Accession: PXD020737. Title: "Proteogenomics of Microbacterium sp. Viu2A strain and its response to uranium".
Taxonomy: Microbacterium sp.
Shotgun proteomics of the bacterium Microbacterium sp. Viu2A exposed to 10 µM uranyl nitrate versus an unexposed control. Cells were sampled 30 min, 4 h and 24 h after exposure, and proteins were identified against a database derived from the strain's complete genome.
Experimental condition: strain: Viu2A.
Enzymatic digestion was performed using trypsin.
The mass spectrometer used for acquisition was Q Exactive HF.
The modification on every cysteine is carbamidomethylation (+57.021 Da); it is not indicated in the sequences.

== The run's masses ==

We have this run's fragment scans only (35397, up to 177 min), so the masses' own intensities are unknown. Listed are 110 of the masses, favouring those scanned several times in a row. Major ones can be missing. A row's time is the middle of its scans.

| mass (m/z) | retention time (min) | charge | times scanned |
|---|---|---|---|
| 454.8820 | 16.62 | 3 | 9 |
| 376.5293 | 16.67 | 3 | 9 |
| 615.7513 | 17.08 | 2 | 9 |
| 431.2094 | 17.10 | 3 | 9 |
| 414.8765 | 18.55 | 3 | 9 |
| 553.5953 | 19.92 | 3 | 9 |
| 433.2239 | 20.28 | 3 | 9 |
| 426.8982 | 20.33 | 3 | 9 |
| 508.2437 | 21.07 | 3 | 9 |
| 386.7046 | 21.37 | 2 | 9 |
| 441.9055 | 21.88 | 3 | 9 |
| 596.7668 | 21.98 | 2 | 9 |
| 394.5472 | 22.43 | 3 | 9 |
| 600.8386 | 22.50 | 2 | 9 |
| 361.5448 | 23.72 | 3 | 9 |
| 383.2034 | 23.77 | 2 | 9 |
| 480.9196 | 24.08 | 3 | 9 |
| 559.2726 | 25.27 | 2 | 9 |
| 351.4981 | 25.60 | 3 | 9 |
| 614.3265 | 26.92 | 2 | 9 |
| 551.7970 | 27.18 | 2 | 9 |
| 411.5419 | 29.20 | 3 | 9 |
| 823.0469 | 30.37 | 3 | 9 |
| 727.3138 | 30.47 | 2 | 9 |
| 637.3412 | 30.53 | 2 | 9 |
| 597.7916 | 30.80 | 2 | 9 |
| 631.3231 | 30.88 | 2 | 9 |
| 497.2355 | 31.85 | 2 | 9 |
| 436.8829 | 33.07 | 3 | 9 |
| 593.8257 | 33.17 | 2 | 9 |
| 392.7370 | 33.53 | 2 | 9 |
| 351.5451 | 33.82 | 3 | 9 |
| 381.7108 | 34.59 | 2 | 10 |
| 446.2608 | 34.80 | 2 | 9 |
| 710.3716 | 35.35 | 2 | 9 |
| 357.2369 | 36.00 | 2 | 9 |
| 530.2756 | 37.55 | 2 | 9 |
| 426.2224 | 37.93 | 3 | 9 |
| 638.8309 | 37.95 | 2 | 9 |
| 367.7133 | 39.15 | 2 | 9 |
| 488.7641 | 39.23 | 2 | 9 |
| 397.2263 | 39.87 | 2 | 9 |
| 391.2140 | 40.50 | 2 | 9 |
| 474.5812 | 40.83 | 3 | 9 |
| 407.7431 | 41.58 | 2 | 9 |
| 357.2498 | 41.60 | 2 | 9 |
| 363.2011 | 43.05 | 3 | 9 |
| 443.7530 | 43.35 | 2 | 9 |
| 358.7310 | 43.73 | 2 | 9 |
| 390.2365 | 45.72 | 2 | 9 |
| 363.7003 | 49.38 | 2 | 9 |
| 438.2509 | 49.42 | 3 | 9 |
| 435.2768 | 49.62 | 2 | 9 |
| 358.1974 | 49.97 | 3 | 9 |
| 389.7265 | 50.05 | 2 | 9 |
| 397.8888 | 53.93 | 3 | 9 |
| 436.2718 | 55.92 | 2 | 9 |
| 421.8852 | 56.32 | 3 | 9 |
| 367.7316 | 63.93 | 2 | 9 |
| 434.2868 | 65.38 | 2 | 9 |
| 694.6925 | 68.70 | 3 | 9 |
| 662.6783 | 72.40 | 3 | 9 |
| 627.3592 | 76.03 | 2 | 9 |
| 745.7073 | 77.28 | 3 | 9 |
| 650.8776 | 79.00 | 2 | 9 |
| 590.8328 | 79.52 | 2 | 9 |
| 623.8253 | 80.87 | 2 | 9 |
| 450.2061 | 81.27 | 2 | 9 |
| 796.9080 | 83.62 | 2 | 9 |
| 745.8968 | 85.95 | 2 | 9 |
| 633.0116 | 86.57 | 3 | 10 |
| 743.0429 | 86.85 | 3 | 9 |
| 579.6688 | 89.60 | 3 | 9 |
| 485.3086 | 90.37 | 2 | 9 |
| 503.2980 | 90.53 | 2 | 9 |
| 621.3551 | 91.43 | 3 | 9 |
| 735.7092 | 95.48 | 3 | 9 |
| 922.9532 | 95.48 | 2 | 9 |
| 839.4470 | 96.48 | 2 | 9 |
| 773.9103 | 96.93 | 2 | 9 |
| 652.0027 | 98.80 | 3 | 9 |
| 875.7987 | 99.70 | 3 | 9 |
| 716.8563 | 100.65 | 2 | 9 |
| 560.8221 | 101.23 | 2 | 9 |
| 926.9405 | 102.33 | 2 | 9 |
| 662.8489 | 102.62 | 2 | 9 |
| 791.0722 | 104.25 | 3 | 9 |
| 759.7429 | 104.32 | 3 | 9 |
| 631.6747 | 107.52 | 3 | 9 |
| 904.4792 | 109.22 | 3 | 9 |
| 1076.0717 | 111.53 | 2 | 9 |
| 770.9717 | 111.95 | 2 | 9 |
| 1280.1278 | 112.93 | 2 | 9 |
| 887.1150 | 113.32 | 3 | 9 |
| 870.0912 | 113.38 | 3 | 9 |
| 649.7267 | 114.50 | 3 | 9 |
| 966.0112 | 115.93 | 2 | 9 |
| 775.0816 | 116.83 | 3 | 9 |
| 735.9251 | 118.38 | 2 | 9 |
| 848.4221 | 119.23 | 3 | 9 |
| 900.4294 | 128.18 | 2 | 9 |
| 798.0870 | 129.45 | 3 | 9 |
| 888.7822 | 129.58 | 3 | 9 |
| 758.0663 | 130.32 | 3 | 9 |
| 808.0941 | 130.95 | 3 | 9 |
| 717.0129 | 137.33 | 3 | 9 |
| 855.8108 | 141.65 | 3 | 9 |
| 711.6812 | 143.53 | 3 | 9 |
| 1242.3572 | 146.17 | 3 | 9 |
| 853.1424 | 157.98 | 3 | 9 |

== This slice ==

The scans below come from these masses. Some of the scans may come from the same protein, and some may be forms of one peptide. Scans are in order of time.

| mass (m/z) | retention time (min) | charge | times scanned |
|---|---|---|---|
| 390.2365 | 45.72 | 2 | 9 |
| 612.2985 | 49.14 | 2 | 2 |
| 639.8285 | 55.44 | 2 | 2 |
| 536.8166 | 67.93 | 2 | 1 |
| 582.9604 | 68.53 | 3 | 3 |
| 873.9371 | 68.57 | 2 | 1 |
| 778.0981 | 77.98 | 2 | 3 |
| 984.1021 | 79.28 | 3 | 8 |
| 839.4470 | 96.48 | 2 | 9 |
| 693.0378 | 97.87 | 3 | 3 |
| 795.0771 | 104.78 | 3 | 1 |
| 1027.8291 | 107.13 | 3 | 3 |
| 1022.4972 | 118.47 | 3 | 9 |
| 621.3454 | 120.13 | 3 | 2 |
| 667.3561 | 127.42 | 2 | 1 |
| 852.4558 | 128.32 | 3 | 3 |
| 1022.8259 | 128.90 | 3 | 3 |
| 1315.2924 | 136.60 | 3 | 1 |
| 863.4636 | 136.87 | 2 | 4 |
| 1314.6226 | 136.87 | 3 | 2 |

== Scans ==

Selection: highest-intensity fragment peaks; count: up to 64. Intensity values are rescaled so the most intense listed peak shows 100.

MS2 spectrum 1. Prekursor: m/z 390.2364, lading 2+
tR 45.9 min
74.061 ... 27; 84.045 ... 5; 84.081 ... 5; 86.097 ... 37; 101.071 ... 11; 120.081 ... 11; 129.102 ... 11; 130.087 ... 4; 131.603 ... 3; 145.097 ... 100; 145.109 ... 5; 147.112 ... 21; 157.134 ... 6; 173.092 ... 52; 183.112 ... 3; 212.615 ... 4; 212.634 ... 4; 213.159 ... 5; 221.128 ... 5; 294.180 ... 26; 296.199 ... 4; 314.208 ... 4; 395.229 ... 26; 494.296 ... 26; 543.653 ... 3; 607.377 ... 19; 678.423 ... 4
Suggested sequence: TAIVTFK (99%)
From: ABC transporter family substrate-binding protein (F6W70_09620, A0AAD4A024, Microbacterium maritypicum)
Labelled peaks: 147.112 (y1 +K), 294.180 (y2 +F), 395.229 (y3 +T), 494.296 (y4 +V), 607.377 (y5 +I), 678.423 (y6 +A), 173.092 (b2 +TA), 129.102 (y1-H2O), 130.087 (y1-NH3), 74.061 (a1), 145.097 (a2), 213.159 (IV internal), 296.199 (IVT-H2O internal), 314.208 (IVT internal), 84.081 (immonium K-NH3), 86.097 (immonium L/I), 120.081 (immonium F)

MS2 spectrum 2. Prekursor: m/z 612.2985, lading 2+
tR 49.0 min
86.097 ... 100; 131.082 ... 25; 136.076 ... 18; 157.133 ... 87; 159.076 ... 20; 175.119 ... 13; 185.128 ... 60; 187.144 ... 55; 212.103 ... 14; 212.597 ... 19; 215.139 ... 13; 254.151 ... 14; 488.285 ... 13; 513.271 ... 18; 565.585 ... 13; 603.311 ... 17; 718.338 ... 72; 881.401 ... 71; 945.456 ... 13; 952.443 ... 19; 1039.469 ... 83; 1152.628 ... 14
Suggested sequence: LASAYDDIEAR (99%)
From: CCA tRNA nucleotidyltransferase (F6W70_17030, A0AAD3WZQ4, Microbacterium maritypicum)
Labelled peaks: 175.119 (y1 +R), 488.285 (y4 +IEA), 603.311 (y5 +D), 718.338 (y6 +D), 881.401 (y7 +Y), 952.443 (y8 +A), 1039.469 (y9 +S), 185.128 (b2 +LA), 254.151 (b3-H2O), 157.133 (a2), 131.082 (AS-CO internal), 159.076 (AS internal), 86.097 (immonium L/I), 136.076 (immonium Y)

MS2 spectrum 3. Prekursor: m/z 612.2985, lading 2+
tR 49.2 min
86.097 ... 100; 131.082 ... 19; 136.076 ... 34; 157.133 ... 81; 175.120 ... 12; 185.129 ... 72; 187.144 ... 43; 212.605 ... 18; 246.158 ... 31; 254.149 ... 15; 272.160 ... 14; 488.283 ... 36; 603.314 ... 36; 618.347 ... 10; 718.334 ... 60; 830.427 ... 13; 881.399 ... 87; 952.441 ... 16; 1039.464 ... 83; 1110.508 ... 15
The same precursor as scan 2 and at about the same time. Recurring here: scan 2's b2, y1, y4, y5, y6, y7, y8 and y9.
Suggested sequence: LASAYDDIEAR (99%)
From: CCA tRNA nucleotidyltransferase (F6W70_17030, A0AAD3WZQ4, Microbacterium maritypicum)
Labelled peaks: 175.120 (y1 +R), 246.158 (y2 +A), 488.283 (y4 +IE), 603.314 (y5 +D), 718.334 (y6 +D), 881.399 (y7 +Y), 952.441 (y8 +A), 1039.464 (y9 +S), 1110.508 (y10 +A), 185.129 (b2 +LA), 272.160 (b3 +S), 254.149 (b3-H2O), 157.133 (a2), 86.097 (immonium L/I), 136.076 (immonium Y)

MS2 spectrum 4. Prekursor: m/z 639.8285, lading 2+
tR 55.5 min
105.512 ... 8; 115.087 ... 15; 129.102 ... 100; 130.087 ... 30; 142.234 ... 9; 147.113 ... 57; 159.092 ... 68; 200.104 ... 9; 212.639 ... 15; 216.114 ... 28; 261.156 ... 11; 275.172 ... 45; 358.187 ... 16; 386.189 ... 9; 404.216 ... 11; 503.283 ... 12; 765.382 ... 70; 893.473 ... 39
Suggested sequence: AAGWKFDVEGAK (99%)
From: ABC transporter family substrate-binding protein (F6W70_09620, A0AAD4A024, Microbacterium maritypicum)
Labelled peaks: 147.113 (y1 +K), 275.172 (y3 +GA), 404.216 (y4 +E), 503.283 (y5 +V), 765.382 (y7 +FD), 893.473 (y8 +K), 200.104 (b3 +AAG), 386.189 (b4 +W), 129.102 (y1-H2O), 130.087 (y1-NH3), 115.087 (a2), 358.187 (a4), 159.092 (immonium W)

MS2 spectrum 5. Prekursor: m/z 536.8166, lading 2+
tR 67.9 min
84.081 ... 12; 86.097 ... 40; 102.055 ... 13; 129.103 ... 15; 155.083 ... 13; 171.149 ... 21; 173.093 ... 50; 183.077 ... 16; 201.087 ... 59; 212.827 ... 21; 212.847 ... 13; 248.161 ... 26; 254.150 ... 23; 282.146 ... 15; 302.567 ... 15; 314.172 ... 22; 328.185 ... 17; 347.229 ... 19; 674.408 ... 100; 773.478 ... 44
Suggested sequence: EAVVDVLVTK (99%)
From: tRNA N6-adenosine threonylcarbamoyltransferase (tsaD, A0A4Y4B9K2, Microbacterium maritypicum)
Labelled peaks: 248.161 (y2 +TK), 347.229 (y3 +V), 674.408 (y6 +DVL), 773.478 (y7 +V), 201.087 (b2 +EA), 129.103 (y1-H2O), 183.077 (b2-H2O), 282.146 (b3-H2O), 102.055 (a1), 173.093 (a2), 314.172 (VVD internal), 328.185 (DVL internal), 84.081 (immonium K-NH3), 86.097 (immonium L/I)

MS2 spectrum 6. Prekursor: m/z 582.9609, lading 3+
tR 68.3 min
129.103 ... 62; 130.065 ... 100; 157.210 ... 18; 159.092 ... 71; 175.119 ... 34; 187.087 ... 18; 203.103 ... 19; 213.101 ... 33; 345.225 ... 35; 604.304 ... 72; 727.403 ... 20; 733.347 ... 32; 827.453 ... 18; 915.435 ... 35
Suggested sequence: KLLDEAGWTEGSDGIR (90%)
From: ABC transporter family substrate-binding protein (F6W70_09620, A0AAD4A024, Microbacterium maritypicum)
Labelled peaks: 175.119 (y1 +R), 345.225 (y3 +GI), 604.304 (y6 +GSD), 733.347 (y7 +E), 727.403 (b7), 159.092 (immonium W)

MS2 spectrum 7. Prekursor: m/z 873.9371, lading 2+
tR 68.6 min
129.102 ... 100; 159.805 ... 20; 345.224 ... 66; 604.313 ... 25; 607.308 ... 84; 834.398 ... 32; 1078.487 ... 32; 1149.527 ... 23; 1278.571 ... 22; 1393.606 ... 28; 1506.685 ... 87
Suggested sequence: KLLDEAGWTEGSDGIR (60%)
From: ABC transporter family substrate-binding protein (F6W70_09620, A0AAD4A024, Microbacterium maritypicum), if the peptide is right
Labelled peaks: 345.224 (y3 +GIR), 604.313 (y6 +GSD), 834.398 (y8 +TE)

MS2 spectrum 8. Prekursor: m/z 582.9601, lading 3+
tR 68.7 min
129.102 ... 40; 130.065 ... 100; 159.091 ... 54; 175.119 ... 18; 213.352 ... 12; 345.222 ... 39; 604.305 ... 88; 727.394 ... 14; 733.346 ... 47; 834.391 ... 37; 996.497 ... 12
The same precursor as scan 6 and at about the same time. Recurring here: scan 6's b7, y1, y3, y6 and y7.
Suggested sequence: KLLDEAGWTEGSDGIR (90%)
From: ABC transporter family substrate-binding protein (F6W70_09620, A0AAD4A024, Microbacterium maritypicum)
Labelled peaks: 175.119 (y1 +R), 345.222 (y3 +GI), 604.305 (y6 +GSD), 733.346 (y7 +E), 834.391 (y8 +T), 727.394 (b7), 996.497 (b9-H2O), 159.091 (immonium W)

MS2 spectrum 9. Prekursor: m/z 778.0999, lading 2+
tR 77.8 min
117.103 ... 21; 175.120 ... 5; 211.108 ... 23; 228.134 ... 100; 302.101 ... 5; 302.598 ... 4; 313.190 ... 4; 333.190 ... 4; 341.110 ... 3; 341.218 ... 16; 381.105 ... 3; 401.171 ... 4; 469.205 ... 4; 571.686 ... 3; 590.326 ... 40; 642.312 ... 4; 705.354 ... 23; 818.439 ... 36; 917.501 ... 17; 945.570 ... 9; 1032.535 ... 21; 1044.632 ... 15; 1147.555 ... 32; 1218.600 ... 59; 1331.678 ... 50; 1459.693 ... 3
Suggested sequence: no confident match

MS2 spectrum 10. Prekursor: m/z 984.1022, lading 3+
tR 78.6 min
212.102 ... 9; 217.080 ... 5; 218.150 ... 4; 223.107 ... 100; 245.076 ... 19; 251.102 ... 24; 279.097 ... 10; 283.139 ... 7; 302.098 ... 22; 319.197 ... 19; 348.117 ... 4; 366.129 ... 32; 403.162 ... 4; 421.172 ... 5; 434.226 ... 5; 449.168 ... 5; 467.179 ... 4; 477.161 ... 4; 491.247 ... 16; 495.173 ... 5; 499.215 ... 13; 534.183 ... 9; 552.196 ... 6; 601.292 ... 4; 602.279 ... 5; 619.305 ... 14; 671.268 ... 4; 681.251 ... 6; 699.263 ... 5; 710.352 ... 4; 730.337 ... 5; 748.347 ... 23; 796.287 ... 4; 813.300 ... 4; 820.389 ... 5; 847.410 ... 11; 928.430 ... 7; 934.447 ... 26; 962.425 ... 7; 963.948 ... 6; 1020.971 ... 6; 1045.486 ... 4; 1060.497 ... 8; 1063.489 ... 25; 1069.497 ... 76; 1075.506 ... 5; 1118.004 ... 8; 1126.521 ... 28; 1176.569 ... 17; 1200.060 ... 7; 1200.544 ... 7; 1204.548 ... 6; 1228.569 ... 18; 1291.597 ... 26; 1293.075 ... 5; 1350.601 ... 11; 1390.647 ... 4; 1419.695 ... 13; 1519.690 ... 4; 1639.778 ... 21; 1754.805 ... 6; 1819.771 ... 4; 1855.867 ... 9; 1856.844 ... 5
Suggested sequence: SYDEGFNPNATDGYKDIESVEQGDTAK (99%)
From: ABC transporter family substrate-binding protein (F6W70_09620, A0AAD4A024, Microbacterium maritypicum)
Labelled peaks: 218.150 (y2 +AK), 319.197 (y3 +T), 434.226 (y4 +D), 491.247 (y5 +G), 619.305 (y6 +Q), 748.347 (y7 +E), 847.410 (y8 +V), 934.447 (y9 +S), 1063.489 (y10 +E), 1176.569 (y11 +I), 1291.597 (y12 +D), 1419.695 (y13 +K), 710.352 (y13(2+)), 1639.778 (y15 +GY), 820.389 (y15(2+)), 1754.805 (y16 +D), 1855.867 (y17 +T), 928.430 (y17(2+)), 963.948 (y18(2+) +A), 1020.971 (y19(2+) +N), 1069.497 (y20(2+) +P), 1126.521 (y21(2+) +N), 1200.060 (y22(2+) +F), 1228.569 (y23(2+) +G), 1293.075 (y24(2+) +E), 1350.601 (y25(2+) +D), 251.102 (b2 +SY), 366.129 (b3 +D), 495.173 (b4 +E), 552.196 (b5 +G), 699.263 (b6 +F), 813.300 (b7 +N), 601.292 (y6-H2O), 602.279 (y6-NH3), 730.337 (y7-H2O), 1045.486 (y10-H2O), 1060.497 (y20-H2O(2+)), 1118.004 (y21-NH3(2+)), 348.117 (b3-H2O), 477.161 (b4-H2O), 534.183 (b5-H2O), 681.251 (b6-H2O), 796.287 (b7-NH3), 223.107 (a2), 467.179 (a4), 671.268 (a6), 212.102 (NP internal), 217.080 (TD internal), 245.076 (DE internal), 279.097 (YD internal), 283.139 (PNA internal), 302.098 (DEG internal), 449.168 (DEGF internal), 499.215 (PNATD internal)

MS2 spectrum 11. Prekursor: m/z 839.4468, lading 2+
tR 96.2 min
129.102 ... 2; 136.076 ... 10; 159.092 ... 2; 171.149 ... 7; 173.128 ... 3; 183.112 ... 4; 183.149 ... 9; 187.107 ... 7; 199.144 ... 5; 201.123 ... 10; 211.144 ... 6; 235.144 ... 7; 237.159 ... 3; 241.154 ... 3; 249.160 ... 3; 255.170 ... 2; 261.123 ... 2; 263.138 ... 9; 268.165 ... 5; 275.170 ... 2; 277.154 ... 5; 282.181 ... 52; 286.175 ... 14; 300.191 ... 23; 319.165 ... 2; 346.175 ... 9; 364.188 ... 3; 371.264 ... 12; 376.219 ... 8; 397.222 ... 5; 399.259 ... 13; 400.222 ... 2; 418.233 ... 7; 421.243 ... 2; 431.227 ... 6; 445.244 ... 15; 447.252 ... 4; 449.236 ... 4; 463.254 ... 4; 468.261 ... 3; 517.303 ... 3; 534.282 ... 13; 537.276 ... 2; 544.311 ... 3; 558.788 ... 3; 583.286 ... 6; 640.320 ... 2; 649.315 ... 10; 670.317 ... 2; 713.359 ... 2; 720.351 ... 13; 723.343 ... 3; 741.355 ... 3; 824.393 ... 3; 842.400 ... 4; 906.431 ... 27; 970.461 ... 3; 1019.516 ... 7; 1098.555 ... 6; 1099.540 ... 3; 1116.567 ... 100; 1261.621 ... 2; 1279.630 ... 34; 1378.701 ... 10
Suggested sequence: LSVVYPIWADSATQK (99%)
From: ABC transporter family substrate-binding protein (F6W70_09620, A0AAD4A024, Microbacterium maritypicum)
Labelled peaks: 275.170 (y2 +QK), 376.219 (y3 +T), 447.252 (y4 +A), 649.315 (y6 +DS), 720.351 (y7 +A), 906.431 (y8 +W), 1019.516 (y9 +I), 1116.567 (y10 +P), 558.788 (y10(2+)), 1279.630 (y11 +Y), 640.320 (y11(2+)), 1378.701 (y12 +V), 201.123 (b2 +LS), 300.191 (b3 +V), 399.259 (b4 +V), 129.102 (y1-H2O), 1098.555 (y10-H2O), 1099.540 (y10-NH3), 1261.621 (y11-H2O), 183.112 (b2-H2O), 282.181 (b3-H2O), 544.311 (b5-H2O), 173.128 (a2), 371.264 (a4), 171.149 (VV-CO internal), 183.149 (PI-CO internal), 187.107 (SV internal), 199.144 (VV internal), 211.144 (PI internal), 235.144 (VY-CO internal), 261.123 (YP internal), 263.138 (VY internal), 268.165 (SVV-H2O internal), 286.175 (SVV internal), 397.222 (PIW internal), 449.236 (SVVY internal), 468.261 (PIWA internal), 583.286 (PIWAD internal), 670.317 (PIWADS internal), 136.076 (immonium Y), 159.092 (immonium W)

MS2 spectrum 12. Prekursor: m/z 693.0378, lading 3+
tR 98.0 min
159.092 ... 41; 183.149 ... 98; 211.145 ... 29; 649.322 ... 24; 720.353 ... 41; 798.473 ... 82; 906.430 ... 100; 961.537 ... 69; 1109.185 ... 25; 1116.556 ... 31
Relative to scan 11, this peptide measures about 399.21 Da heavier. Recurring here: scan 11's y6, y7 and y8. Shifted by that mass: scan 11's b4 to 798.473 (b8 here).
Suggested sequence: DGVKLSVVYPIWADSATQK (90%)
From: ABC transporter family substrate-binding protein (F6W70_09620, A0AAD4A024, Microbacterium maritypicum)
Labelled peaks: 649.322 (y6), 720.353 (y7 +A), 906.430 (y8 +W), 798.473 (b8), 961.537 (b9 +Y), 183.149 (PI-CO internal), 211.145 (PI internal), 159.092 (immonium W)

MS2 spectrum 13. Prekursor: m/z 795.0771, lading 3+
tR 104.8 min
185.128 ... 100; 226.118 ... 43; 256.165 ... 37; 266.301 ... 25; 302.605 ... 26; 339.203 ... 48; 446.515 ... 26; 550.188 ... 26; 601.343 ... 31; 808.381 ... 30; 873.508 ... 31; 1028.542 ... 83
Suggested sequence: IAAWYMPQIILM(ox)KPDGTQYK (35%); else IAAWYM(ox)PQIILMKPDGTQYK (20%)
The doubt is over which residue is modified.
From: ABC transporter family substrate-binding protein (F6W70_09620, A0AAD4A024, Microbacterium maritypicum), if the peptide is right
Labelled peaks under the best match: 808.381 (y7), 185.128 (b2 +IA), 256.165 (b3 +A), 1028.542 (b18-H2O(2+)), 226.118 (PQ internal), 339.203 (PQI internal)

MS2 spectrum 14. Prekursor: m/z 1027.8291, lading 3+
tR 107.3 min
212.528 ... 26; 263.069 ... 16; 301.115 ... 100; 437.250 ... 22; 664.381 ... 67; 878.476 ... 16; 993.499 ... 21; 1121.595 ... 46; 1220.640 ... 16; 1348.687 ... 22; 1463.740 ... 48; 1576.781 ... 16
Suggested sequence: NGEVDM(ox)VETGSQELIDQVKDVDGAVVYR (90%)
From: ABC transporter family substrate-binding protein (F6W70_09620, A0AAD4A024, Microbacterium maritypicum)
Labelled peaks: 437.250 (y3 +VYR), 664.381 (y6 +GAV), 878.476 (y8 +VD), 993.499 (y9 +D), 1121.595 (y10 +K), 1220.640 (y11 +V), 1463.740 (y13 +DQ), 301.115 (b3 +NGE), 263.069 (DM(ox) internal)

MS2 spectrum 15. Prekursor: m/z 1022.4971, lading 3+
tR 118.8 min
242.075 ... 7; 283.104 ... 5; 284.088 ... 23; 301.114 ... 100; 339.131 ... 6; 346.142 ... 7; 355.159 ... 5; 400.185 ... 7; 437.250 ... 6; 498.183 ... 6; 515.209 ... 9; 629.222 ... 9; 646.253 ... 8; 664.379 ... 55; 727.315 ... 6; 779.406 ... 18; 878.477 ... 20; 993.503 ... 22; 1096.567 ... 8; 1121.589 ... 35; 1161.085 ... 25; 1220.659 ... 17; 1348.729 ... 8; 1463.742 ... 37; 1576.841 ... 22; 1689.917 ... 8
Relative to scan 14, the neutral mass is about 16.00 Da lighter. Recurring here: scan 14's b3, y3, y6, y8, y9, y10, y11 and y13.
Suggested sequence: NGEVDMVETGSQELIDQVKDVDGAVVYR (99%)
From: ABC transporter family substrate-binding protein (F6W70_09620, A0AAD4A024, Microbacterium maritypicum)
Labelled peaks: 437.250 (y3 +VYR), 664.379 (y6 +GAV), 779.406 (y7 +D), 878.477 (y8 +V), 993.503 (y9 +D), 1121.589 (y10 +K), 1220.659 (y11 +V), 1348.729 (y12 +Q), 1463.742 (y13 +D), 1576.841 (y14 +I), 1689.917 (y15 +L), 1096.567 (y20(2+)), 1161.085 (y21(2+) +E), 301.114 (b3 +NGE), 400.185 (b4 +V), 515.209 (b5 +D), 646.253 (b6 +M), 283.104 (b3-H2O), 284.088 (b3-NH3), 498.183 (b5-NH3), 629.222 (b6-NH3), 727.315 (b7-H2O), 346.142 (VDM internal)

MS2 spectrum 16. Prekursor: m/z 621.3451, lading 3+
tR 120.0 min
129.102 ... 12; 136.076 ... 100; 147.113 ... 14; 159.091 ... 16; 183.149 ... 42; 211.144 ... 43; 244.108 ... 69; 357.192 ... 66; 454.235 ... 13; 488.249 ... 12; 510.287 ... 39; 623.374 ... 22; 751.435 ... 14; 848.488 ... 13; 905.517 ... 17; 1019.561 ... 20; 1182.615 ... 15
Suggested sequence: WGLIPLYNGPQIYTVK (99%)
From: ABC transporter family substrate-binding protein (F6W70_09620, A0AAD4A024, Microbacterium maritypicum)
Labelled peaks: 147.113 (y1 +K), 510.287 (y4 +YTV), 623.374 (y5 +I), 751.435 (y6 +Q), 848.488 (y7 +P), 905.517 (y8 +G), 1019.561 (y9 +N), 1182.615 (y10 +Y), 244.108 (b2 +WG), 357.192 (b3 +L), 129.102 (y1-H2O), 183.149 (IP-CO internal), 211.144 (IP internal), 488.249 (PLYN internal), 136.076 (immonium Y), 159.091 (immonium W)

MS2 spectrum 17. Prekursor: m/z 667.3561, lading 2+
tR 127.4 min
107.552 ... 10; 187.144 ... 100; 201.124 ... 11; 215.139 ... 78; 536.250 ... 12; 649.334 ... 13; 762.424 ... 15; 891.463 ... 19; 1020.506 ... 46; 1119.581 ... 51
Suggested sequence: TLVEELLEMTR (99%)
From: PhoH-like protein (F6W70_09560, A0A4Y4B337, Microbacterium maritypicum)
Labelled peaks: 536.250 (y4), 649.334 (y5 +L), 762.424 (y6 +L), 891.463 (y7 +E), 1020.506 (y8 +E), 1119.581 (y9 +V), 215.139 (b2 +TL), 187.144 (a2)

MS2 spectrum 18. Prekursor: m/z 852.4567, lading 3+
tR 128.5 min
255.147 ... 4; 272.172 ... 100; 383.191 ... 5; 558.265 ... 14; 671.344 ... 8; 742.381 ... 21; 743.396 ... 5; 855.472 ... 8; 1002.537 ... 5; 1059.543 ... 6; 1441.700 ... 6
Suggested sequence: STVDGTLRDLPLDGLFIAIGNDPR (90%)
From: Thioredoxin reductase (trxB, A0AAD3X076, Microbacterium maritypicum)
Labelled peaks: 272.172 (y2 +PR), 558.265 (y5 +GND), 671.344 (y6 +I), 742.381 (y7 +A), 855.472 (y8 +I), 1002.537 (y9 +F), 255.147 (y2-NH3), 383.191 (PLDG internal)

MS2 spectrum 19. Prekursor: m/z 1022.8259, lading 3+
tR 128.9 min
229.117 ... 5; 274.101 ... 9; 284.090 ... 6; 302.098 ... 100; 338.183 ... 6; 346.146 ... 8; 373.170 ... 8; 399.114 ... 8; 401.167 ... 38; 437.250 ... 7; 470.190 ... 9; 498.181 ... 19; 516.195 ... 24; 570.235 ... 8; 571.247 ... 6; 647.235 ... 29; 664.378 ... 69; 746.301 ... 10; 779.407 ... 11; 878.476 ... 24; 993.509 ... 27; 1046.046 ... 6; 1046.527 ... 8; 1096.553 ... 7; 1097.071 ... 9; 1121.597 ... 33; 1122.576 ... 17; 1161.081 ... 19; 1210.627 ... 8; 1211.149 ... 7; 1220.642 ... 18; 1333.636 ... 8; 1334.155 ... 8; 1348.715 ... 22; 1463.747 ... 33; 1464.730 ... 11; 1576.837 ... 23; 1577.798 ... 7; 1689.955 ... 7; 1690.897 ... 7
Relative to scan 15, this peptide measures about 0.99 Da heavier. Recurring here: scan 15's y8, y9, y10, y12, y13, y14, y20(2+) and y21(2+). Shifted by that mass: scan 15's b3 to 302.098, b4 to 401.167, b5 to 516.195, b6 to 647.235.
Suggested sequence: N(deam)GEVDMVETGSQELIDQVKDVDGAVVYR (98%)
From: ABC transporter family substrate-binding protein (F6W70_09620, A0AAD4A024, Microbacterium maritypicum)
Labelled peaks: 338.183 (y2 +YR), 437.250 (y3 +V), 664.378 (y6 +GAV), 779.407 (y7 +D), 878.476 (y8 +V), 993.509 (y9 +D), 1121.597 (y10 +K), 1348.715 (y12 +QV), 1463.747 (y13 +D), 1576.837 (y14 +I), 1046.046 (y19(2+)), 1096.553 (y20(2+) +T), 1161.081 (y21(2+) +E), 1210.627 (y22(2+) +V), 1333.636 (y24(2+) +DM), 302.098 (b3 +N(deam)GE), 401.167 (b4 +V), 516.195 (b5 +D), 647.235 (b6 +M), 746.301 (b7 +V), 284.090 (b3-H2O), 498.181 (b5-H2O), 274.101 (a3), 373.170 (a4), 229.117 (EV internal), 346.146 (VDM internal)

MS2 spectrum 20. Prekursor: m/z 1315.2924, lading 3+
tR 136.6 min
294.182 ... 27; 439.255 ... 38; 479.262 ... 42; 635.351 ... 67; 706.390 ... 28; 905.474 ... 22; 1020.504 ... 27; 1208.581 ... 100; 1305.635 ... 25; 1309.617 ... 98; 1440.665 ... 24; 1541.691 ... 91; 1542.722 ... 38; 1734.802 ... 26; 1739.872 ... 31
Suggested sequence: GYVSFKPNPEWWGDAPLLDEVTMTGMDAQAGVNAFK picked at isotope +2 (90%)
From: ABC transporter family substrate-binding protein (F6W70_09620, A0AAD4A024, Microbacterium maritypicum)
Labelled peaks: 294.182 (y2 +FK), 479.262 (y4 +NA), 635.351 (y6 +GV), 706.390 (y7 +A), 905.474 (y9 +AQ), 1020.504 (y10 +D), 1208.581 (y12 +GM), 1309.617 (y13 +T), 1440.665 (y14 +M), 1541.691 (y15 +T), 1305.635 (b11), 1734.802 (b15), 439.255 (PLLD internal)

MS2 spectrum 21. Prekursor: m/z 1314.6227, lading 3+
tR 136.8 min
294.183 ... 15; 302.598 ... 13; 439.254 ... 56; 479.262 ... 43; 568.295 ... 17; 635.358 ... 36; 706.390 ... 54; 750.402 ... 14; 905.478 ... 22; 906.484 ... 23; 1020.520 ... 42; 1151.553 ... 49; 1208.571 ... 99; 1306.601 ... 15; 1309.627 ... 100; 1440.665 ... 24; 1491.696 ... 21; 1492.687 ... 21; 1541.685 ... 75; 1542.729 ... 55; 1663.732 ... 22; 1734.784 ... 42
Suggested sequence: GYVSFKPNPEWWGDAPLLDEVTMTGMDAQAGVNAFK (90%)
From: ABC transporter family substrate-binding protein (F6W70_09620, A0AAD4A024, Microbacterium maritypicum)
Labelled peaks: 294.183 (y2 +FK), 479.262 (y4 +NA), 635.358 (y6 +GV), 706.390 (y7 +A), 905.478 (y9 +AQ), 1020.520 (y10 +D), 1151.553 (y11 +M), 1208.571 (y12 +G), 1309.627 (y13 +T), 1440.665 (y14 +M), 1541.685 (y15 +T), 1491.696 (b12), 1663.732 (b14 +GD), 1734.784 (b15 +A), 439.254 (PLLD internal), 568.295 (PLLDE internal), 906.484 (y9 iso1), 1492.687 (b12 iso1)

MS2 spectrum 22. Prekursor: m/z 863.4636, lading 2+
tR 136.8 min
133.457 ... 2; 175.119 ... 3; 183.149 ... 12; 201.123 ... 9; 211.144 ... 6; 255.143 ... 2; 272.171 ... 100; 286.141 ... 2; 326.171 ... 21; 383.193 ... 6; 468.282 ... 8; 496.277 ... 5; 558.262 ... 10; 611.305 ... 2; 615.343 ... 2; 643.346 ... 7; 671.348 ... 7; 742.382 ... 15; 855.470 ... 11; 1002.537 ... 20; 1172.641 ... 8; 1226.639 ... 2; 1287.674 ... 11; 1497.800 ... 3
Against scan 18, this peptide measures about 829.44 Da lighter. Shared peaks include scan 18's y2, y5, y6, y7, y8 and y9.
Suggested sequence: DLPLDGLFIAIGNDPR (99%)
From: Thioredoxin reductase (trxB, A0AAD3X076, Microbacterium maritypicum)
Labelled peaks: 175.119 (y1 +R), 272.171 (y2 +P), 558.262 (y5 +GND), 671.348 (y6 +I), 742.382 (y7 +A), 855.470 (y8 +I), 1002.537 (y9 +F), 1172.641 (y11 +GL), 1287.674 (y12 +D), 1497.800 (y14 +PL), 326.171 (b3 +DLP), 611.305 (b6 +LDG), 255.143 (y2-NH3), 201.123 (a2), 183.149 (LP-CO internal), 211.144 (LP internal), 286.141 (LDG internal), 383.193 (PLDG internal), 496.277 (PLDGL internal), 643.346 (PLDGLF internal)

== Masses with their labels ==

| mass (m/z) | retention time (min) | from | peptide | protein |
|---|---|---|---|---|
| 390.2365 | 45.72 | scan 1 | TAIVTFK | ABC transporter family substrate-binding protein (A0AAD4A024) |
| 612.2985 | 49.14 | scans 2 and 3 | LASAYDDIEAR | CCA tRNA nucleotidyltransferase (A0AAD3WZQ4) |
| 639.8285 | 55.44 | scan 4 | AAGWKFDVEGAK | ABC transporter family substrate-binding protein (A0AAD4A024) |
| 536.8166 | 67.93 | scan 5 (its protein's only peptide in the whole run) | EAVVDVLVTK | tsaD (rests on one peptide) |
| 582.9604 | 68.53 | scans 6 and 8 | KLLDEAGWTEGSDGIR | ABC transporter family substrate-binding protein (A0AAD4A024) |
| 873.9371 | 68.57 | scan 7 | KLLDEAGWTEGSDGIR (uncertain) | ABC transporter family substrate-binding protein (A0AAD4A024), if the peptide is right |
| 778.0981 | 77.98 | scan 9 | unlabelled | - |
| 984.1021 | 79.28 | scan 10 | SYDEGFNPNATDGYKDIESVEQGDTAK | ABC transporter family substrate-binding protein (A0AAD4A024) |
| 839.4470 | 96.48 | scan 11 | LSVVYPIWADSATQK | ABC transporter family substrate-binding protein (A0AAD4A024) |
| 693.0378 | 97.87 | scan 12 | DGVKLSVVYPIWADSATQK | ABC transporter family substrate-binding protein (A0AAD4A024) |
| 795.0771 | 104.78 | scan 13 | IAAWYMPQIILM(ox)KPDGTQYK (only a guess) | ABC transporter family substrate-binding protein (A0AAD4A024), if the peptide is right |
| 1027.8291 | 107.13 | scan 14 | NGEVDM(ox)VETGSQELIDQVKDVDGAVVYR | ABC transporter family substrate-binding protein (A0AAD4A024) |
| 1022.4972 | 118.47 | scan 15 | NGEVDMVETGSQELIDQVKDVDGAVVYR | ABC transporter family substrate-binding protein (A0AAD4A024) |
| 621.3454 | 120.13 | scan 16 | WGLIPLYNGPQIYTVK | ABC transporter family substrate-binding protein (A0AAD4A024) |
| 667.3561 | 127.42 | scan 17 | TLVEELLEMTR | PhoH-like protein (A0A4Y4B337) |
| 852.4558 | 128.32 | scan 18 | STVDGTLRDLPLDGLFIAIGNDPR | trxB |
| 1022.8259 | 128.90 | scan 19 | N(deam)GEVDMVETGSQELIDQVKDVDGAVVYR | ABC transporter family substrate-binding protein (A0AAD4A024) |
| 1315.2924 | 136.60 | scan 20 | GYVSFKPNPEWWGDAPLLDEVTMTGMDAQAGVNAFK picked at isotope +2 | ABC transporter family substrate-binding protein (A0AAD4A024) |
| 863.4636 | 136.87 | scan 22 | DLPLDGLFIAIGNDPR | trxB |
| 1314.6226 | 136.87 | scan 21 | GYVSFKPNPEWWGDAPLLDEVTMTGMDAQAGVNAFK | ABC transporter family substrate-binding protein (A0AAD4A024) |

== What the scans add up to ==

- Scans 1, 4, 6, 8, 10, 11, 12, 14, 15, 16, 19, 20 and 21: 9 peptides of ABC transporter family substrate-binding protein (F6W70_09620, A0AAD4A024, Microbacterium maritypicum). These scans cover residues 154-187, 239-302, 371-398, 401-419 and 525-540 of its 569 residues. Scans 7 and 13 may belong here too.
- Scans 18 and 22: 2 peptides of Thioredoxin reductase (trxB, A0AAD3X076, Microbacterium maritypicum). These scans cover residues 218-241 of its 326 residues.